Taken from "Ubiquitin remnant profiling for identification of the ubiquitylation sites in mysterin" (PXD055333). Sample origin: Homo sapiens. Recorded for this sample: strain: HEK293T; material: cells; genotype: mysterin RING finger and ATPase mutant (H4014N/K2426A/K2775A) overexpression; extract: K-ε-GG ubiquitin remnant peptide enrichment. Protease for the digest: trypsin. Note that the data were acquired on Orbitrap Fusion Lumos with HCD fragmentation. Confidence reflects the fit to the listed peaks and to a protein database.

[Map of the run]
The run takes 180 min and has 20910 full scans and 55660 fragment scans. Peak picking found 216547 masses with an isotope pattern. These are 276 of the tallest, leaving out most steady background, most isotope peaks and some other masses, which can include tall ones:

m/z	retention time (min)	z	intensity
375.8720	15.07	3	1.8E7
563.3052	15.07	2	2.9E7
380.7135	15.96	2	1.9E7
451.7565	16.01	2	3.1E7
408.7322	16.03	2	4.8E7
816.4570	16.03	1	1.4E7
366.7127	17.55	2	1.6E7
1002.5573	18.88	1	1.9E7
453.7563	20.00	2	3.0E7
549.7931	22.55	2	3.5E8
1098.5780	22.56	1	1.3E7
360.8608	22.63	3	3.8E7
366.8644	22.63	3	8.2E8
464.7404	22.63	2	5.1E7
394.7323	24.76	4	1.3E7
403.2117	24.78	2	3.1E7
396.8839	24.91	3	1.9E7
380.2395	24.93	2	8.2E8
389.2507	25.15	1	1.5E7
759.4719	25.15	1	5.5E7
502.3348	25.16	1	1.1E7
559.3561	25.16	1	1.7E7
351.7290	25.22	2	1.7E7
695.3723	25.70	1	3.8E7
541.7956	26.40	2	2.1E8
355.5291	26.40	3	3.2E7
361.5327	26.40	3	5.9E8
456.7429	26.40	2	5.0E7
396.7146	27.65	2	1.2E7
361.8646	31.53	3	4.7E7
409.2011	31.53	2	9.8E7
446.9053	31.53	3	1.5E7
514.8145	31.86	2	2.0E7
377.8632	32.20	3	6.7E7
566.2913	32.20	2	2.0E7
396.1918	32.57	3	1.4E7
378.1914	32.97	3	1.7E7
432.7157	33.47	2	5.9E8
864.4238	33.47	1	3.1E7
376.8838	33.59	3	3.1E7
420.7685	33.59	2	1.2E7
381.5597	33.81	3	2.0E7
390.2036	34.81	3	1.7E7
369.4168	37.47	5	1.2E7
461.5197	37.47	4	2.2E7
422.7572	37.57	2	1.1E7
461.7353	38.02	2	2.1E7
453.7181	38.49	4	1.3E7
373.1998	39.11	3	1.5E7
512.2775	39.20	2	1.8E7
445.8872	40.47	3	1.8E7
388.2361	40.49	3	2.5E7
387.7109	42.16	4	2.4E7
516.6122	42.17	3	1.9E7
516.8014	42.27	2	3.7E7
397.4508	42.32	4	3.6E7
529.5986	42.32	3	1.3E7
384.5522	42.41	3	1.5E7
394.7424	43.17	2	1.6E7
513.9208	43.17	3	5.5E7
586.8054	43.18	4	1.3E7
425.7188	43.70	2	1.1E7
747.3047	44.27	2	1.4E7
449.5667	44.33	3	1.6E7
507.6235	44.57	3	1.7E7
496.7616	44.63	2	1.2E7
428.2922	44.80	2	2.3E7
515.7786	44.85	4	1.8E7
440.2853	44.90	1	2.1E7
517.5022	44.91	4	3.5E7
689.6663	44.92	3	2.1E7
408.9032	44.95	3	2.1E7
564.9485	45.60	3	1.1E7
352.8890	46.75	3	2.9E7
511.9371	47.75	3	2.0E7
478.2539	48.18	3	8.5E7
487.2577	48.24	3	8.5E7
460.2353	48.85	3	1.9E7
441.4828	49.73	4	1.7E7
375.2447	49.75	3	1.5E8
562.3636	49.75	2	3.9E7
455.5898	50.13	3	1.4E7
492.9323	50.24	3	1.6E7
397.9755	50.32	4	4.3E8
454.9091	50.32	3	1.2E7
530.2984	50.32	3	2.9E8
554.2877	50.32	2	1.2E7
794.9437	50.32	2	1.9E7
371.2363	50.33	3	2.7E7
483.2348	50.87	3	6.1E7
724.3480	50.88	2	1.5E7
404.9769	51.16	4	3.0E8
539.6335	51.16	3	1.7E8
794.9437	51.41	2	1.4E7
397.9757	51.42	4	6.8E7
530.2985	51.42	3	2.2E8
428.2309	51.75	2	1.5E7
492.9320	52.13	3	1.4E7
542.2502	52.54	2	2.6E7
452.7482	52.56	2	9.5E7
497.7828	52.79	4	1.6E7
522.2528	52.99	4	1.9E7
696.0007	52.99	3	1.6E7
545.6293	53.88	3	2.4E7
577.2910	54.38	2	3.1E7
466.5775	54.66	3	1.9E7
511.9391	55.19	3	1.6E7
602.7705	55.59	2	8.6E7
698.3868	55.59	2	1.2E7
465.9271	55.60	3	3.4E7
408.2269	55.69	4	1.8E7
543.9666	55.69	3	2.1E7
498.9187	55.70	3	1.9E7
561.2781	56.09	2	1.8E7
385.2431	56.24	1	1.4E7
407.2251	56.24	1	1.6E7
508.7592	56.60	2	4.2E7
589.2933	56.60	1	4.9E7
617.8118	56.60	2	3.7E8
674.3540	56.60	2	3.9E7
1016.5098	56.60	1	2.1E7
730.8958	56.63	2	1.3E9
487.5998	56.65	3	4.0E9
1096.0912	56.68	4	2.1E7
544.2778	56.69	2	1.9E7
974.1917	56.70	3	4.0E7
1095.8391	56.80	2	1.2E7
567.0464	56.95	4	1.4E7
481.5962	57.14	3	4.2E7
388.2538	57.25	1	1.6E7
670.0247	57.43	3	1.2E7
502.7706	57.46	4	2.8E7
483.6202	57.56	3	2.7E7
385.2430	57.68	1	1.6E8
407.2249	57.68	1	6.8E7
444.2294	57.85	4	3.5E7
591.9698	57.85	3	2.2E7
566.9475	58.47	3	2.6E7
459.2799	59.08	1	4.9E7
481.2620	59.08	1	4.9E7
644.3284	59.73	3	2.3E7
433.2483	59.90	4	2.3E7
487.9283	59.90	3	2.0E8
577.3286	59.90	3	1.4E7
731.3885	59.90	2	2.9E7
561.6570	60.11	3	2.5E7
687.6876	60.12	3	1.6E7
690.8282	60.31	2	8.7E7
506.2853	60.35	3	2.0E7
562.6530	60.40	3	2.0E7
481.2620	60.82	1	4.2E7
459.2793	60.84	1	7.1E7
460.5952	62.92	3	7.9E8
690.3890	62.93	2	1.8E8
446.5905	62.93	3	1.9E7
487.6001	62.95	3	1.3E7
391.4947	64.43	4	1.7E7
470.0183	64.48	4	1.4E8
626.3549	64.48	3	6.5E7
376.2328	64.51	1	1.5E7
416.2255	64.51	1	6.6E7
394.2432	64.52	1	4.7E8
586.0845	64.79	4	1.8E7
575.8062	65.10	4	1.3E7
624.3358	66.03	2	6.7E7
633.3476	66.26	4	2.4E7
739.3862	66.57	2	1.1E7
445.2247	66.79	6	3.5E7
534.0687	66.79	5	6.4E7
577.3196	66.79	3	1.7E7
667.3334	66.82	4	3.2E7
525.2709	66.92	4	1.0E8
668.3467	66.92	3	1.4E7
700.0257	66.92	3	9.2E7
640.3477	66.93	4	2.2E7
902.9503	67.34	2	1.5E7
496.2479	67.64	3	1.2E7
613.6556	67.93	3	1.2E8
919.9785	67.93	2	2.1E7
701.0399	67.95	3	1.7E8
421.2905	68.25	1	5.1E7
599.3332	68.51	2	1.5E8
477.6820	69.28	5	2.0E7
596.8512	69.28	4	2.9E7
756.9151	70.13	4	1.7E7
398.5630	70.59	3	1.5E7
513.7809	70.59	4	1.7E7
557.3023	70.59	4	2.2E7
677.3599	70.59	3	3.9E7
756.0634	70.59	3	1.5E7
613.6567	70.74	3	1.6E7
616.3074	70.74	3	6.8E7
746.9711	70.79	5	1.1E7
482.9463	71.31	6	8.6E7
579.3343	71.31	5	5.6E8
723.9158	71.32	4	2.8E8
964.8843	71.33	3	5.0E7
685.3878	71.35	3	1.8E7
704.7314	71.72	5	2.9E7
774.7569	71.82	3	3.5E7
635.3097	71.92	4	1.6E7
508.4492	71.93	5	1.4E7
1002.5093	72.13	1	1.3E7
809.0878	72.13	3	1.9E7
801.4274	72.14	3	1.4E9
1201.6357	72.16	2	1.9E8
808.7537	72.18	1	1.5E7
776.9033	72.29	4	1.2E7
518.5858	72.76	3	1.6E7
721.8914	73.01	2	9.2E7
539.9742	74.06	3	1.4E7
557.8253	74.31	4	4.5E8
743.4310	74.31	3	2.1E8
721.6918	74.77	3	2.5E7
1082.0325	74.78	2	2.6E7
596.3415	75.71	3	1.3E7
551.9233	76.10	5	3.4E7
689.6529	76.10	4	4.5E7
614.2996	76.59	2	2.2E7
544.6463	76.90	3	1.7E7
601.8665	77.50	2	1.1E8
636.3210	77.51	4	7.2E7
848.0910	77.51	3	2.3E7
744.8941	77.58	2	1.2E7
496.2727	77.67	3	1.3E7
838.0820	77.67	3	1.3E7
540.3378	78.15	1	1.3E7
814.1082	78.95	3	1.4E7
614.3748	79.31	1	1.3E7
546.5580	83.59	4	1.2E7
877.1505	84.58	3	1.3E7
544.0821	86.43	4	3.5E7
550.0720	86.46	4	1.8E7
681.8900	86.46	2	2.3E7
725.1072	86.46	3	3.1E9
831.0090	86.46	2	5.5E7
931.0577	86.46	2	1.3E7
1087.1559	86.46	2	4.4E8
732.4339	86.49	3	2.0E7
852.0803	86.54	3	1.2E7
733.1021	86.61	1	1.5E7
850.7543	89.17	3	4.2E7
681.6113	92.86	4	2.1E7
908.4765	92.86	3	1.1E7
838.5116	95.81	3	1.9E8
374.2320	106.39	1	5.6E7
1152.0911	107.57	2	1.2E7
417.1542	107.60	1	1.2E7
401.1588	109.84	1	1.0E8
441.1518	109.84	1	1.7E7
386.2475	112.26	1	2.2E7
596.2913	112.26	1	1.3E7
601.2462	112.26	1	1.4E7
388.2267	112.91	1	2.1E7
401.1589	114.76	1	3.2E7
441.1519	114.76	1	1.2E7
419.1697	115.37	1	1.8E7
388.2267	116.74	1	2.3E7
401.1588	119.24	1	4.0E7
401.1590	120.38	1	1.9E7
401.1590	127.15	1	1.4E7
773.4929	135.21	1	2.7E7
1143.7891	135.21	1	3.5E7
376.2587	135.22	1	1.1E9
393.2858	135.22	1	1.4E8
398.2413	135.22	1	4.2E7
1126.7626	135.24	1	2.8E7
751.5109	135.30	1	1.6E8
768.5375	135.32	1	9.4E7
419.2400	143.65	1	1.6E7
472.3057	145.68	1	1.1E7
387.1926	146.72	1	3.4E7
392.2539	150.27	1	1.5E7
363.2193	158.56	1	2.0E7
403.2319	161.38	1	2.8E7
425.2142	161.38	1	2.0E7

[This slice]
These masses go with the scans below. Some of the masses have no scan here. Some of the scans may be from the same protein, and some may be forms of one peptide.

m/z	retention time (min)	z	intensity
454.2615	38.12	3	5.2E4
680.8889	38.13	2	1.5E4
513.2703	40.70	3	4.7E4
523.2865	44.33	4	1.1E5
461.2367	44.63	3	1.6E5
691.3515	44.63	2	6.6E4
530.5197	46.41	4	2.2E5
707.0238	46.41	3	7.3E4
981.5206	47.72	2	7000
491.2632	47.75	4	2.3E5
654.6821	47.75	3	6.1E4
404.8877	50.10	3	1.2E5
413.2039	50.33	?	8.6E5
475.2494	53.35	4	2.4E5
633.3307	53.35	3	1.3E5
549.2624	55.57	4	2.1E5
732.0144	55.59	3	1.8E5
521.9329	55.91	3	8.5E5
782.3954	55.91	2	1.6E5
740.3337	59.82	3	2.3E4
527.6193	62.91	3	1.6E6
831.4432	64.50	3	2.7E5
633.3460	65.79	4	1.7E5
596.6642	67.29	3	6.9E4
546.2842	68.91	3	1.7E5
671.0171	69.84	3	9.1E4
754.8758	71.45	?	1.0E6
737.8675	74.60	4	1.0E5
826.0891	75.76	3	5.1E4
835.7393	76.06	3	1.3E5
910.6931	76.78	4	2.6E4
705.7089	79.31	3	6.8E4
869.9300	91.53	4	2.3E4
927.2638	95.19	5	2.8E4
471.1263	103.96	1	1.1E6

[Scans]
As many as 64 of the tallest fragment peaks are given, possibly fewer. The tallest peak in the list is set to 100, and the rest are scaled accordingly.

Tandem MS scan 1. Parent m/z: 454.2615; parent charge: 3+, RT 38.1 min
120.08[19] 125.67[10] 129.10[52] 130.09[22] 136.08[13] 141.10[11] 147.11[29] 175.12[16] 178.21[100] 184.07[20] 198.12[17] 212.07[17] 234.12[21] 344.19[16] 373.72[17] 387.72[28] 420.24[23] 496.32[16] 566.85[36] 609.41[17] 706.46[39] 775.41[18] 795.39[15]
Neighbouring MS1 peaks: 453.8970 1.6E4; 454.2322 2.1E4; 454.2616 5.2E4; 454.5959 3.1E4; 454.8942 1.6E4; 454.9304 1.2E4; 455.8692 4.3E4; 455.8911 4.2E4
Assignments:
147.11 → y1 +K
496.32 → y4 +HVI
609.41 → y5 +L
706.46 → y6 +P
566.85 → y9++ +PSK(gg)
129.10 → y1-H2O
130.09 → y1-NH3
212.07 → b2-NH3
Rank 1: NNPSK(gg)PLHVIK - 0.99
Source protein: WD repeat-containing protein 1 (WDR1, O75083)

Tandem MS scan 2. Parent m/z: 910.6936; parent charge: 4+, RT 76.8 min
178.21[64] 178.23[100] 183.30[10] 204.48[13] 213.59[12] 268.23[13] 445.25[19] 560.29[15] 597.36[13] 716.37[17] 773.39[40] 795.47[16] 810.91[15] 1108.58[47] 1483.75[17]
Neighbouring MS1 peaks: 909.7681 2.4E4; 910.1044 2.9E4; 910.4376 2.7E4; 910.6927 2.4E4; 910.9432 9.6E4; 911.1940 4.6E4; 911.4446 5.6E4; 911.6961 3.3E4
Assignments:
445.25 → y4
560.29 → y5 +D
716.37 → y7 +GV
773.39 → y8 +G
1483.75 → y16
810.91 → y17++ +H
Rank 1: K(gg)C(cam)FSIDNPGYEPEVVAVHPGGDTVAIGGVDGNVR - 0.60
Source protein: WD repeat-containing protein 1 (WDR1, O75083), if the peptide is right

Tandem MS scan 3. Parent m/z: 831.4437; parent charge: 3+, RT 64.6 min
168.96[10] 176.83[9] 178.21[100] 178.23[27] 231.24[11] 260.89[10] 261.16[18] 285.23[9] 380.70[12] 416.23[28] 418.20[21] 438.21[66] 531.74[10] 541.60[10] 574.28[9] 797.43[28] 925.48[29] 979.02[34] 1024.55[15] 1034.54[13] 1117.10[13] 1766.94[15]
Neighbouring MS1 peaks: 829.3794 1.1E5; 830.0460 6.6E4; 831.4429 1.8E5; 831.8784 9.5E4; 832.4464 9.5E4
Assignments:
797.43 → y7
925.48 → y8 +Q
1024.55 → y9 +V
979.02 → y17++
261.16 → b2 +LF
1766.94 → b15
1034.54 → y18-NH3++
Rank 1: LFFQPHQAGLSK(gg)VQAAEHTLR - 0.90
Source protein: Ubiquitin-like modifier-activating enzyme 5 (UBA5, Q9GZZ9)

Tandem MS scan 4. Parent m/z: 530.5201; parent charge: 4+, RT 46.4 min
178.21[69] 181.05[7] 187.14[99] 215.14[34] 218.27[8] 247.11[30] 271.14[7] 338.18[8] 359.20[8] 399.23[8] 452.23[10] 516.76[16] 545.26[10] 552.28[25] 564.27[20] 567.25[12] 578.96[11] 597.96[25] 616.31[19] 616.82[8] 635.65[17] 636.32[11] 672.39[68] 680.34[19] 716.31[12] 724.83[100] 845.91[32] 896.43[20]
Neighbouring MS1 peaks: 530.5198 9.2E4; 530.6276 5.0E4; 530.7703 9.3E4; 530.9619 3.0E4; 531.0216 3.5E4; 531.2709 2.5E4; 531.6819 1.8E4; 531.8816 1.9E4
Assignments:
359.20 → y6++
452.23 → y8++ +AD
516.76 → y9++ +E
552.28 → y10++ +A
616.31 → y11++ +Q
724.83 → y13++ +GC(cam)
845.91 → y14++ +K(gg)
564.27 → y14+++
896.43 → y15++ +T
597.96 → y15+++
635.65 → y16+++ +I
215.14 → b2 +TL
716.31 → y13-NH3++
187.14 → a2
Rank 1: TLITK(gg)GC(cam)QAEADRAEVSR - 0.99
Source protein: RRP12-like protein (RRP12, Q5JTH9)

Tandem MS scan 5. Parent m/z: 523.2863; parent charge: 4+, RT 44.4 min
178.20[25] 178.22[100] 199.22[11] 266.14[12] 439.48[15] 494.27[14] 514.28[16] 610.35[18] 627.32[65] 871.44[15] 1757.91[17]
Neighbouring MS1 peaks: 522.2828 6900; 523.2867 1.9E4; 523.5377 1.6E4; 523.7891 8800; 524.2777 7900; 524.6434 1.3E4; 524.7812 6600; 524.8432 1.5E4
Assignments:
627.32 → y7
871.44 → y9 +PF
610.35 → b11++
Rank 1: KAHLGTALK(gg)ANPFGGASHAK - 0.30; K(gg)AHLGTALKANPFGGASHAK - 0.30
Source protein: Small ribosomal subunit protein uS12 (RPS23, P62266), if the peptide is right

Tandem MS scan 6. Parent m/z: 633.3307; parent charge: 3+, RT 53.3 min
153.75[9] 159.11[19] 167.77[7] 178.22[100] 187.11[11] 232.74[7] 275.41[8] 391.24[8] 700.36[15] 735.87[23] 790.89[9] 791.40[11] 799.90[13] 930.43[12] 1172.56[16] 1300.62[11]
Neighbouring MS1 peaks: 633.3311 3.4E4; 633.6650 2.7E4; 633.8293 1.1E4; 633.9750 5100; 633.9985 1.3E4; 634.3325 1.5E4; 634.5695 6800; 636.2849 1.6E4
Assignments:
391.24 → y3 +PFK
930.43 → y8
1172.56 → y9 +K(gg)
1300.62 → y10 +Q
700.36 → y11++ +V
735.87 → y12++ +A
799.90 → y13++ +Q
187.11 → b2 +SV
790.89 → y13-H2O++
791.40 → y13-NH3++
159.11 → a2
Rank 1: SVLQAVQK(gg)TDEGHPFK - 0.99
Source protein: Reticulon-1 (RTN1, Q16799)

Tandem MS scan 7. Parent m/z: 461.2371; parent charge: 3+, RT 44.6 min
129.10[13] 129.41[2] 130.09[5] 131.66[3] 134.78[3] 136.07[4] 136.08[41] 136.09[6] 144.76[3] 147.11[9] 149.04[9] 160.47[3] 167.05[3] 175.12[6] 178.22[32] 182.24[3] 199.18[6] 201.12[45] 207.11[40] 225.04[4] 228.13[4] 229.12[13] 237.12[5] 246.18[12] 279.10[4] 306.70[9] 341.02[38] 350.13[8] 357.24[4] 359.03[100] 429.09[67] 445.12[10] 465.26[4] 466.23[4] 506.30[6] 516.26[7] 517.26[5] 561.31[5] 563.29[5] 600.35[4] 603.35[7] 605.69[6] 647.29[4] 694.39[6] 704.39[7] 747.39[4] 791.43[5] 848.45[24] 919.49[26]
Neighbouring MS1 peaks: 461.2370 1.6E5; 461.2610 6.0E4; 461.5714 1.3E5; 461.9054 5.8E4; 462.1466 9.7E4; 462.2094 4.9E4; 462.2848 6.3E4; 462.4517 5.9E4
Assignments:
147.11 → y1 +K
246.18 → y2 +V
603.35 → y4 +K(gg)D
704.39 → y5 +T
791.43 → y6 +S
848.45 → y7 +G
919.49 → y8 +A
350.13 → b3 +AYD
129.10 → y1-H2O
130.09 → y1-NH3
207.11 → a2
136.08 → imm. Y
Rank 1: AYDIAGSTK(gg)DVK - 0.99
Source protein: DNA topoisomerase 2-alpha (TOP2A, P11388)

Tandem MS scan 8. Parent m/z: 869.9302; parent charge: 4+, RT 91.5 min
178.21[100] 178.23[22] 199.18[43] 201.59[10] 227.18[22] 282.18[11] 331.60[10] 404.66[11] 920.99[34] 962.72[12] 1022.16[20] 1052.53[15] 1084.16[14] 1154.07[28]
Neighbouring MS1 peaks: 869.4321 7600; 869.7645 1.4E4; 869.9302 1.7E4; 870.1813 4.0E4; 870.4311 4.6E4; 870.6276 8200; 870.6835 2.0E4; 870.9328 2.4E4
Assignments:
920.99 → y15++
1154.07 → y19++
1022.16 → y25+++
1084.16 → y27+++ +AD
227.18 → b2 +IL
199.18 → a2
Rank 1: ILADPSDDTK(gg)GFFDPNTHENLTYLQLLER - 0.60
Source protein: Epiplakin (EPPK1, P58107), if the peptide is right

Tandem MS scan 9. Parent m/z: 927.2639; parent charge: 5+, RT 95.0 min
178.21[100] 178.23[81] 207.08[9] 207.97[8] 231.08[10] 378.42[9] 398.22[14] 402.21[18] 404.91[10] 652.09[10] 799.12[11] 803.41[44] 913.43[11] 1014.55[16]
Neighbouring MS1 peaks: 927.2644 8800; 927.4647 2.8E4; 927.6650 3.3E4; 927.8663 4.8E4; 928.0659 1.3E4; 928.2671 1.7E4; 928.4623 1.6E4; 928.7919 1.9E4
Assignments:
803.41 → y7
402.21 → y7++
398.22 → b3 +IHF
1014.55 → b9
Rank 1: IHFPLATYAPVISAEK(gg)AYHEQLTVAEITNAC(cam)FEPANQM(ox)VK - 0.60
Source protein: Tubulin alpha-1C chain (TUBA1C, Q9BQE3), if the peptide is right

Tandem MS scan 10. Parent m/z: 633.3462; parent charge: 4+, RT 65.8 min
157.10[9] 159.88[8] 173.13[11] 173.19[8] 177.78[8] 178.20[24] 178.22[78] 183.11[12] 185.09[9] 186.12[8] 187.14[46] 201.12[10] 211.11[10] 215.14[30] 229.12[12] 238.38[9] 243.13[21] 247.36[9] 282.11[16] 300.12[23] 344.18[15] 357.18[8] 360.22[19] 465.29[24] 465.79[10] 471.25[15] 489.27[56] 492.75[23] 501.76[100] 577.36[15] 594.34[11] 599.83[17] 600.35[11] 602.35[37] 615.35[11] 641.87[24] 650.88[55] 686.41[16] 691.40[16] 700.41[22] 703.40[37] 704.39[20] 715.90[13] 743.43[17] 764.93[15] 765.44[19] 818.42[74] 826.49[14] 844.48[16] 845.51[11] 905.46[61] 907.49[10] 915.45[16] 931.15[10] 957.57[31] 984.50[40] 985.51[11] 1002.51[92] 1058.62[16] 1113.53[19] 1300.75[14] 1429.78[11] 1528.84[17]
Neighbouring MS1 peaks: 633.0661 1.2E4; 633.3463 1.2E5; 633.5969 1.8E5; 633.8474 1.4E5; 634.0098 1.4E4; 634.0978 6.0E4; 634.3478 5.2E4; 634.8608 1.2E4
Assignments: none made
Rank 1: no reliable match

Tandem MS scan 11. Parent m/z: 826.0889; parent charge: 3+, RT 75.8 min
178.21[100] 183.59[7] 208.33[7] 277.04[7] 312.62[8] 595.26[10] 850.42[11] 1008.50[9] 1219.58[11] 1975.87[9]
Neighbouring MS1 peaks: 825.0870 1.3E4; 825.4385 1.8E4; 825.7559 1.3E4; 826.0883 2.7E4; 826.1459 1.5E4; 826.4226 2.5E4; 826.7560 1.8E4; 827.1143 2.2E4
Assignments:
595.26 → y4
850.42 → y7 +GVV
1008.50 → y9 +SA
Rank 1: DNLAK(gg)LPTGTTLESAGVVC(cam)PYR - 0.60
Source protein: DNA polymerase subunit gamma-1 (POLG, P54098), if the peptide is right

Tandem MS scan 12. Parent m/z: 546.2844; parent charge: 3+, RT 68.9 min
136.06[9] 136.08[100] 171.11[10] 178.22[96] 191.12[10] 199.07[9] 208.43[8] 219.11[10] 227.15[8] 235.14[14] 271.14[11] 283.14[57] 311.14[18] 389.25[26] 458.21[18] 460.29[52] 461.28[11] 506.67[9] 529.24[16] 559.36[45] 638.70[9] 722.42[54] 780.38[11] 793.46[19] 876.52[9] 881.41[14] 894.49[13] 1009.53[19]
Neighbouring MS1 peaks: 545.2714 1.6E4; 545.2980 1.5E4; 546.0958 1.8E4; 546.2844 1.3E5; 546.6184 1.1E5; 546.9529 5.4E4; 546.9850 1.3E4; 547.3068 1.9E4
Assignments:
389.25 → y2 +K(gg)K
460.29 → y3 +A
559.36 → y4 +V
722.42 → y5 +Y
793.46 → y6 +A
894.49 → y7 +T
1009.53 → y8 +D
311.14 → b2 +YF
458.21 → b3 +F
529.24 → b4 +A
283.14 → a2
171.11 → int AV
219.11 → int FA
136.08 → imm. Y
Rank 1: YFFAVDTAYVAK(gg)K - 0.95
Source protein: Protein YIF1A (YIF1A, O95070)

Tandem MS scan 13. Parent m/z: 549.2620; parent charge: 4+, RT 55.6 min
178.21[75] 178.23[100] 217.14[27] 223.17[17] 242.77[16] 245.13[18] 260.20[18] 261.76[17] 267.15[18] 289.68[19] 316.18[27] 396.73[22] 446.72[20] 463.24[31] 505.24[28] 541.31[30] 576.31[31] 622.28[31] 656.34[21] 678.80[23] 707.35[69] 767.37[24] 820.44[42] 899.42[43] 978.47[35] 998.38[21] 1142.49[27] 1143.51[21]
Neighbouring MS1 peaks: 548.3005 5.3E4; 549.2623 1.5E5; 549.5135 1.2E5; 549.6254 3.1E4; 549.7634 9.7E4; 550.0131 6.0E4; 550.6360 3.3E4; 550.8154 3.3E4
Assignments:
260.20 → y2 +IK
541.31 → y5 +GSH
656.34 → y6 +D
899.42 → y8 +DQ
1142.49 → y10 +DQ
622.28 → y11++ +T
463.24 → b3 +YGK(gg)
576.31 → b4 +I
707.35 → b5 +M
820.44 → b6 +I
767.37 → y7-NH3
505.24 → y9-H2O++
678.80 → y12-H2O++
978.47 → y16-H2O++
217.14 → int IM-CO
245.13 → int IM
Rank 1: YGK(gg)IMIMTDQDQDGSHIK - 0.99
Source protein: DNA topoisomerase 2-alpha (TOP2A, P11388) (or a close relative)

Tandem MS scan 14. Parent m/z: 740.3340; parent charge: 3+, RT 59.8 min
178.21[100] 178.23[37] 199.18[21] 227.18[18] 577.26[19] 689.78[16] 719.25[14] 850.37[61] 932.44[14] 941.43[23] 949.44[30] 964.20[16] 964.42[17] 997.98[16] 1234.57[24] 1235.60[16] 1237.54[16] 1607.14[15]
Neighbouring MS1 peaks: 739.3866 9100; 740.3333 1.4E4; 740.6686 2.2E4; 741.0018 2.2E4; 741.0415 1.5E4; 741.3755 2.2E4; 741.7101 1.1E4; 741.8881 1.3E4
Assignments:
577.26 → y5
850.37 → y7 +C(cam)L
949.44 → y8 +V
1237.54 → y10 +C(cam)Q
964.42 → y15++
Rank 1: QYYLGDK(gg)C(cam)QVC(cam)LESEGR - 0.90
Source protein: UDP-N-acetylglucosamine transferase subunit ALG13 (ALG13, Q9NP73)

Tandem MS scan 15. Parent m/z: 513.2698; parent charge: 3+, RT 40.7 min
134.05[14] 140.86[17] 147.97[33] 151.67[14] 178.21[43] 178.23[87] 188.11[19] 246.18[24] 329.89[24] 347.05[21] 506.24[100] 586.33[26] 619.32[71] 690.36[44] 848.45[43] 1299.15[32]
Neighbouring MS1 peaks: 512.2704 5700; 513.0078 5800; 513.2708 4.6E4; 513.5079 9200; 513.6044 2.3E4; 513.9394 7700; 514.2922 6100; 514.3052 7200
Against scan 7, this peptide measures about 156.10 Da heavier. The peaks in common include scan 7's y2 and y7. Moved by the same mass: scan 7's b3 to 506.24 (b4 here).
Assignments:
246.18 → y2 +VK
848.45 → y7
506.24 → b4
619.32 → b5 +I
690.36 → b6 +A
Rank 1: RAYDIAGSTK(gg)DVK - 0.85
Source protein: DNA topoisomerase 2-alpha (TOP2A, P11388)

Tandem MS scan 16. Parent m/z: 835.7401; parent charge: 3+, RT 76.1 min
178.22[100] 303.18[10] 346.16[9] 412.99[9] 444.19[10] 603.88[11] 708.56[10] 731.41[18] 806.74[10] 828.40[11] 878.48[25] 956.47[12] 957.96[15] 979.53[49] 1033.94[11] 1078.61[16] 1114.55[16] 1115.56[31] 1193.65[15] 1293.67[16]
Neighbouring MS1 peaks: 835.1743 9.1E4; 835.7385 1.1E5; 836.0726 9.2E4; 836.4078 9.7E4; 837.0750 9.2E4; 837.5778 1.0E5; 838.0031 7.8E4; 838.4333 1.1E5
Assignments:
303.18 → y2 +QR
731.41 → y5 +SK(gg)V
878.48 → y6 +F
979.53 → y7 +T
1078.61 → y8 +V
1293.67 → y10 +TN
828.40 → y13++ +SDC(cam)
Rank 1: SSGTFLSGLSDC(cam)TNVTFSK(gg)VQR - 0.90
Source protein: RRP12-like protein (RRP12, Q5JTH9)

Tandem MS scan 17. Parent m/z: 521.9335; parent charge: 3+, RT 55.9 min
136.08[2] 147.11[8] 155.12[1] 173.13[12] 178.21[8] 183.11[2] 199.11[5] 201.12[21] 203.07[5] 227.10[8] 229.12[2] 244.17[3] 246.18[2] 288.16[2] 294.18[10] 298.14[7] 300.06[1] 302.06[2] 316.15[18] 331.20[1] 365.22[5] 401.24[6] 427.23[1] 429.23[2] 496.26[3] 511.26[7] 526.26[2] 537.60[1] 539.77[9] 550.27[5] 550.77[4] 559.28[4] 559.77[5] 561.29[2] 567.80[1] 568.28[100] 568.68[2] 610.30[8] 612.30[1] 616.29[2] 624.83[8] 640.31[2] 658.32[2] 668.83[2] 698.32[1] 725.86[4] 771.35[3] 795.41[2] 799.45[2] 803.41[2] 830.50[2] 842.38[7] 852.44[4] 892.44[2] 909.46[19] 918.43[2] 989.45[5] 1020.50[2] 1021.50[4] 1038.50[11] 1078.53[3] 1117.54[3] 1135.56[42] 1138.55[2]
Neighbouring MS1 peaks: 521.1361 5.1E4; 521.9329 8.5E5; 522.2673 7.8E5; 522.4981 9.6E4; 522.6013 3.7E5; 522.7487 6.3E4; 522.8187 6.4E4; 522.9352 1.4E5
Assignments:
147.11 → y1 +K
294.18 → y2 +F
365.22 → y3 +A
183.11 → y3++
496.26 → y4 +M
610.30 → y5 +N
852.44 → y6 +K(gg)
909.46 → y7 +G
1038.50 → y8 +E
1135.56 → y9 +P
568.28 → y9++
624.83 → y10++ +I
725.86 → y12++ +SD
201.12 → b2 +LS
316.15 → b3 +D
429.23 → b4 +I
892.44 → y7-NH3
1020.50 → y8-H2O
1117.54 → y9-H2O
559.28 → y9-H2O++
559.77 → y9-NH3++
298.14 → b3-H2O
173.13 → a2
288.16 → a3
401.24 → a4
199.11 → int PE-CO
203.07 → int SD
227.10 → int PE
229.12 → int DI
526.26 → int PEGK(gg)
640.31 → int PEGK(gg)N
771.35 → int PEGK(gg)NM
Rank 1: LSDIPEGK(gg)NMAFK - 0.99
Source protein: Cytochrome b-c1 complex subunit Rieske, mitochondrial (UQCRFS1, P47985) (or a close relative)

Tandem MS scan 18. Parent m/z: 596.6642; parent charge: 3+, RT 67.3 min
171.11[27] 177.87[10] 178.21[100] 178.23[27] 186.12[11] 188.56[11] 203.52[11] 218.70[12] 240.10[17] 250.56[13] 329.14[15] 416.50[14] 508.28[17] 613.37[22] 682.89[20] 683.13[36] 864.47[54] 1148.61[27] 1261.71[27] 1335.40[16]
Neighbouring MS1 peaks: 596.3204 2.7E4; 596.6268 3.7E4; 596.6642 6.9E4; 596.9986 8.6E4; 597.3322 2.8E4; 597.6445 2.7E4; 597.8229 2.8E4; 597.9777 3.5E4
Assignments:
508.28 → y4
864.47 → y6 +NK(gg)
1148.61 → y9 +NAV
1261.71 → y10 +L
171.11 → b2 +VA
329.14 → int AEQ
Rank 1: VAEQVLNAVNK(gg)GLYR - 0.90
Source protein: Retinoid-inducible serine carboxypeptidase (SCPEP1, Q9HB40)

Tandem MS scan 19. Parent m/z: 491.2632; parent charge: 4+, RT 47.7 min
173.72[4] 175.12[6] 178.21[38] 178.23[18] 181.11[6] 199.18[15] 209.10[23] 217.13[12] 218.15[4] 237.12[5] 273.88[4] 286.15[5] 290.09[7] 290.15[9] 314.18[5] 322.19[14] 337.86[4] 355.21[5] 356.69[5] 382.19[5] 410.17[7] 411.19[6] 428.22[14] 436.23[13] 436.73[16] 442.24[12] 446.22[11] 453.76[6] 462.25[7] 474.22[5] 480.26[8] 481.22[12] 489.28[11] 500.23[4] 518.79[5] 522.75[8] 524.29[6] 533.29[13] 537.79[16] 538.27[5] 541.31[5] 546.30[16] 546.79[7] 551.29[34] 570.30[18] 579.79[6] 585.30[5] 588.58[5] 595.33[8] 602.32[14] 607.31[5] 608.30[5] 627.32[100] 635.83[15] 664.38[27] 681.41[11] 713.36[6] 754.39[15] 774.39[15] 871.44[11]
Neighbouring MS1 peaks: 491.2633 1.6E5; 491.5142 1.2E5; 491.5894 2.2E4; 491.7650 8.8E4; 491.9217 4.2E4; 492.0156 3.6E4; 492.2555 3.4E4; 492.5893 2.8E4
Assignments:
218.15 → y2 +AK
355.21 → y3 +H
442.24 → y4 +S
570.30 → y6 +GA
627.32 → y7 +G
774.39 → y8 +F
871.44 → y9 +P
436.23 → y9++
209.10 → b2 +AH
322.19 → b3 +L
480.26 → b5 +GT
551.29 → b6 +A
664.38 → b7 +L
453.76 → b8++ +K(gg)
489.28 → b9++ +A
546.30 → b10++ +N
462.25 → b5-H2O
533.29 → b6-H2O
537.79 → b10-NH3++
181.11 → a2
314.18 → int K(gg)A
428.22 → int K(gg)AN
541.31 → int LK(gg)AN
Rank 1: AHLGTALK(gg)ANPFGGASHAK - 0.99
Source protein: Small ribosomal subunit protein uS12 (RPS23, P62266)

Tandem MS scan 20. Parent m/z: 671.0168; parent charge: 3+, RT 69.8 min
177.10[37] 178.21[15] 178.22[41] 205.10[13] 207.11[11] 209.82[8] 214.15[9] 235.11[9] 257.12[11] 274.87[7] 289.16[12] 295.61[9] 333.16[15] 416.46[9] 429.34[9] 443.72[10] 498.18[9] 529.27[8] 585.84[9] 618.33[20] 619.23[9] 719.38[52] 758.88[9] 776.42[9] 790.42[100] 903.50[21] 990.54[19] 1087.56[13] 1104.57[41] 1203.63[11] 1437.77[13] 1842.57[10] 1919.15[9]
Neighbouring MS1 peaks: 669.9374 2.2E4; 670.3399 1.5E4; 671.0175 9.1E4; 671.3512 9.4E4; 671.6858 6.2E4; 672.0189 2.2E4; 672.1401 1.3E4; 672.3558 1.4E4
Assignments:
289.16 → y3 +GGR
618.33 → y5 +SK(gg)
719.38 → y6 +T
790.42 → y7 +A
903.50 → y8 +I
990.54 → y9 +S
1104.57 → y10 +N
205.10 → b2 +GF
333.16 → b3 +Q
1087.56 → y10-NH3
177.10 → a2
207.11 → int SF-CO
235.11 → int SF
257.12 → int QQ
Rank 1: GFQQISFVNSIATSK(gg)GGR - 0.99
Source protein: DNA topoisomerase 2-alpha (TOP2A, P11388)

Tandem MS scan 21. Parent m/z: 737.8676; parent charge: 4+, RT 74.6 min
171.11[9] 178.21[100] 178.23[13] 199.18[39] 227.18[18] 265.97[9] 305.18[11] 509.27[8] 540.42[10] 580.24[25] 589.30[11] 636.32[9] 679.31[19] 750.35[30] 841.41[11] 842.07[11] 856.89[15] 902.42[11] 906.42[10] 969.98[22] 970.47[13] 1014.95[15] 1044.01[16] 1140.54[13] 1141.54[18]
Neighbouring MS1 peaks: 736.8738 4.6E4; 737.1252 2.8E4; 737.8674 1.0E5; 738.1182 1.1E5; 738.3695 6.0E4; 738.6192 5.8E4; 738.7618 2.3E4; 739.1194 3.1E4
Assignments:
305.18 → y3 +ASK
580.24 → y5 +C(cam)D
679.31 → y6 +V
750.35 → y7 +A
1140.54 → y22++
841.41 → y23+++ +K(gg)
227.18 → b2 +LL
969.98 → b18++
199.18 → a2
171.11 → int VA
Rank 1: LLEAK(gg)GPVTDVAYSHDGAFLAVC(cam)DASK - 0.90
Source protein: WD repeat-containing protein 1 (WDR1, O75083)

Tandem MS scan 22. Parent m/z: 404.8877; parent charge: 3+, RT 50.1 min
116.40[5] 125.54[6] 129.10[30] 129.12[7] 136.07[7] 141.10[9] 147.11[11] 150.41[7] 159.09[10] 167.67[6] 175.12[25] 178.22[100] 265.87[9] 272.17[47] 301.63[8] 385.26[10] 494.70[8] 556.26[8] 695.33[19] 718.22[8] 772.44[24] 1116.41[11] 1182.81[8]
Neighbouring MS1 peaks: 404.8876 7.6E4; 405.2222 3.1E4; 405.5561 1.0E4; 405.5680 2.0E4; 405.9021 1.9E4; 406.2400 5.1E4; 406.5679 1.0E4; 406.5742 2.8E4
Assignments: none made
Rank 1: unassigned

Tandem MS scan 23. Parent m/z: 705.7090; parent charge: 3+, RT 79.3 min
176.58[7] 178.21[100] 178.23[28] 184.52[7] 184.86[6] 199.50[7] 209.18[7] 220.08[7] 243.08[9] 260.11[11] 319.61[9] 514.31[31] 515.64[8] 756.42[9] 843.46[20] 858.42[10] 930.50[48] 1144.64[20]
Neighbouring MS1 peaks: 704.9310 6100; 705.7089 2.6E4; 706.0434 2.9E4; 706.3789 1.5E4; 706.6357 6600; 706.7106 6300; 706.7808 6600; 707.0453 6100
Assignments:
514.31 → y3 +PK(gg)R
843.46 → y6 +SEI
930.50 → y7 +S
260.11 → b2 +MQ
243.08 → b2-NH3
Rank 1: MQLEEQVLTISSEIPK(gg)R - 0.90
Source protein: RAD50-interacting protein 1 (RINT1, Q6NUQ1)

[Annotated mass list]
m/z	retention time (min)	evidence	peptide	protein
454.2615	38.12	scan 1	NNPSK(gg)PLHVIK	WDR1
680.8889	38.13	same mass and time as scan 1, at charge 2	NNPSK(gg)PLHVIK	WDR1
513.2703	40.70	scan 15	RAYDIAGSTK(gg)DVK	TOP2A
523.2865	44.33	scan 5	KAHLGTALK(gg)ANPFGGASHAK (only a guess)	RPS23, if the peptide is right
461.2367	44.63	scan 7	AYDIAGSTK(gg)DVK	TOP2A
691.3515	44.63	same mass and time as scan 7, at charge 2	AYDIAGSTK(gg)DVK	TOP2A
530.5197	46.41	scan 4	TLITK(gg)GC(cam)QAEADRAEVSR	RRP12
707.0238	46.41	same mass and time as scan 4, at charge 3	TLITK(gg)GC(cam)QAEADRAEVSR	RRP12
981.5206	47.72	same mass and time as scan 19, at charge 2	AHLGTALK(gg)ANPFGGASHAK	RPS23
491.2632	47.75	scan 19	AHLGTALK(gg)ANPFGGASHAK	RPS23
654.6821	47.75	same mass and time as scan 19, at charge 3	AHLGTALK(gg)ANPFGGASHAK	RPS23
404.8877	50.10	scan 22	no label	-
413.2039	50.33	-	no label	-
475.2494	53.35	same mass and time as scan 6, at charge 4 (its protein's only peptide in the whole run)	SVLQAVQK(gg)TDEGHPFK	RTN1 (rests on one peptide)
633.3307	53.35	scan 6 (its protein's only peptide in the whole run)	SVLQAVQK(gg)TDEGHPFK	RTN1 (rests on one peptide)
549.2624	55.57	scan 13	YGK(gg)IMIMTDQDQDGSHIK	TOP2A (or a close relative)
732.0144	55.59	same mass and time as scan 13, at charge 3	YGK(gg)IMIMTDQDQDGSHIK	TOP2A (or a close relative)
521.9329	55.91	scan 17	LSDIPEGK(gg)NMAFK	UQCRFS1 (or a close relative)
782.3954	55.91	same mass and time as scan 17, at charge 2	LSDIPEGK(gg)NMAFK	UQCRFS1 (or a close relative)
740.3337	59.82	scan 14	QYYLGDK(gg)C(cam)QVC(cam)LESEGR	ALG13
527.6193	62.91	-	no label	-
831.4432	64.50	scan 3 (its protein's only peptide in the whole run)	LFFQPHQAGLSK(gg)VQAAEHTLR	UBA5 (rests on one peptide)
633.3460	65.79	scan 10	no label	-
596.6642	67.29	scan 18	VAEQVLNAVNK(gg)GLYR	SCPEP1
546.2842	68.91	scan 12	YFFAVDTAYVAK(gg)K	YIF1A
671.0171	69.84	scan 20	GFQQISFVNSIATSK(gg)GGR	TOP2A
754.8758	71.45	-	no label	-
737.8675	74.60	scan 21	LLEAK(gg)GPVTDVAYSHDGAFLAVC(cam)DASK	WDR1
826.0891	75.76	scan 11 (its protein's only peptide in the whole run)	DNLAK(gg)LPTGTTLESAGVVC(cam)PYR (uncertain)	POLG, if the peptide is right (rests on one peptide)
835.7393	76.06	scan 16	SSGTFLSGLSDC(cam)TNVTFSK(gg)VQR	RRP12
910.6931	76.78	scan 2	K(gg)C(cam)FSIDNPGYEPEVVAVHPGGDTVAIGGVDGNVR (uncertain)	WDR1, if the peptide is right
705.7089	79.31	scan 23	MQLEEQVLTISSEIPK(gg)R	RINT1
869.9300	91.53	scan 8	ILADPSDDTK(gg)GFFDPNTHENLTYLQLLER (uncertain)	EPPK1, if the peptide is right
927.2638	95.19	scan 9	IHFPLATYAPVISAEK(gg)AYHEQLTVAEITNAC(cam)FEPANQM(ox)VK (uncertain)	TUBA1C, if the peptide is right
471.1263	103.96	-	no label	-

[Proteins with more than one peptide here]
- Scans 1 and 21: 2 peptides of WD repeat-containing protein 1 (WDR1, O75083). These scans cover residues 307-317 and 485-511 of its 606 residues. Scan 2 may belong here too.
- Scans 4 and 16: 2 peptides of RRP12-like protein (RRP12, Q5JTH9). These scans cover residues 91-112 and 667-684 of its 1297 residues.
- Scans 7, 13, 15 and 20: 4 peptides of DNA topoisomerase 2-alpha (TOP2A, P11388). These scans cover residues 242-254, 307-324 and 533-550 of its 1531 residues. 1 of the peptides could also come from a close relative.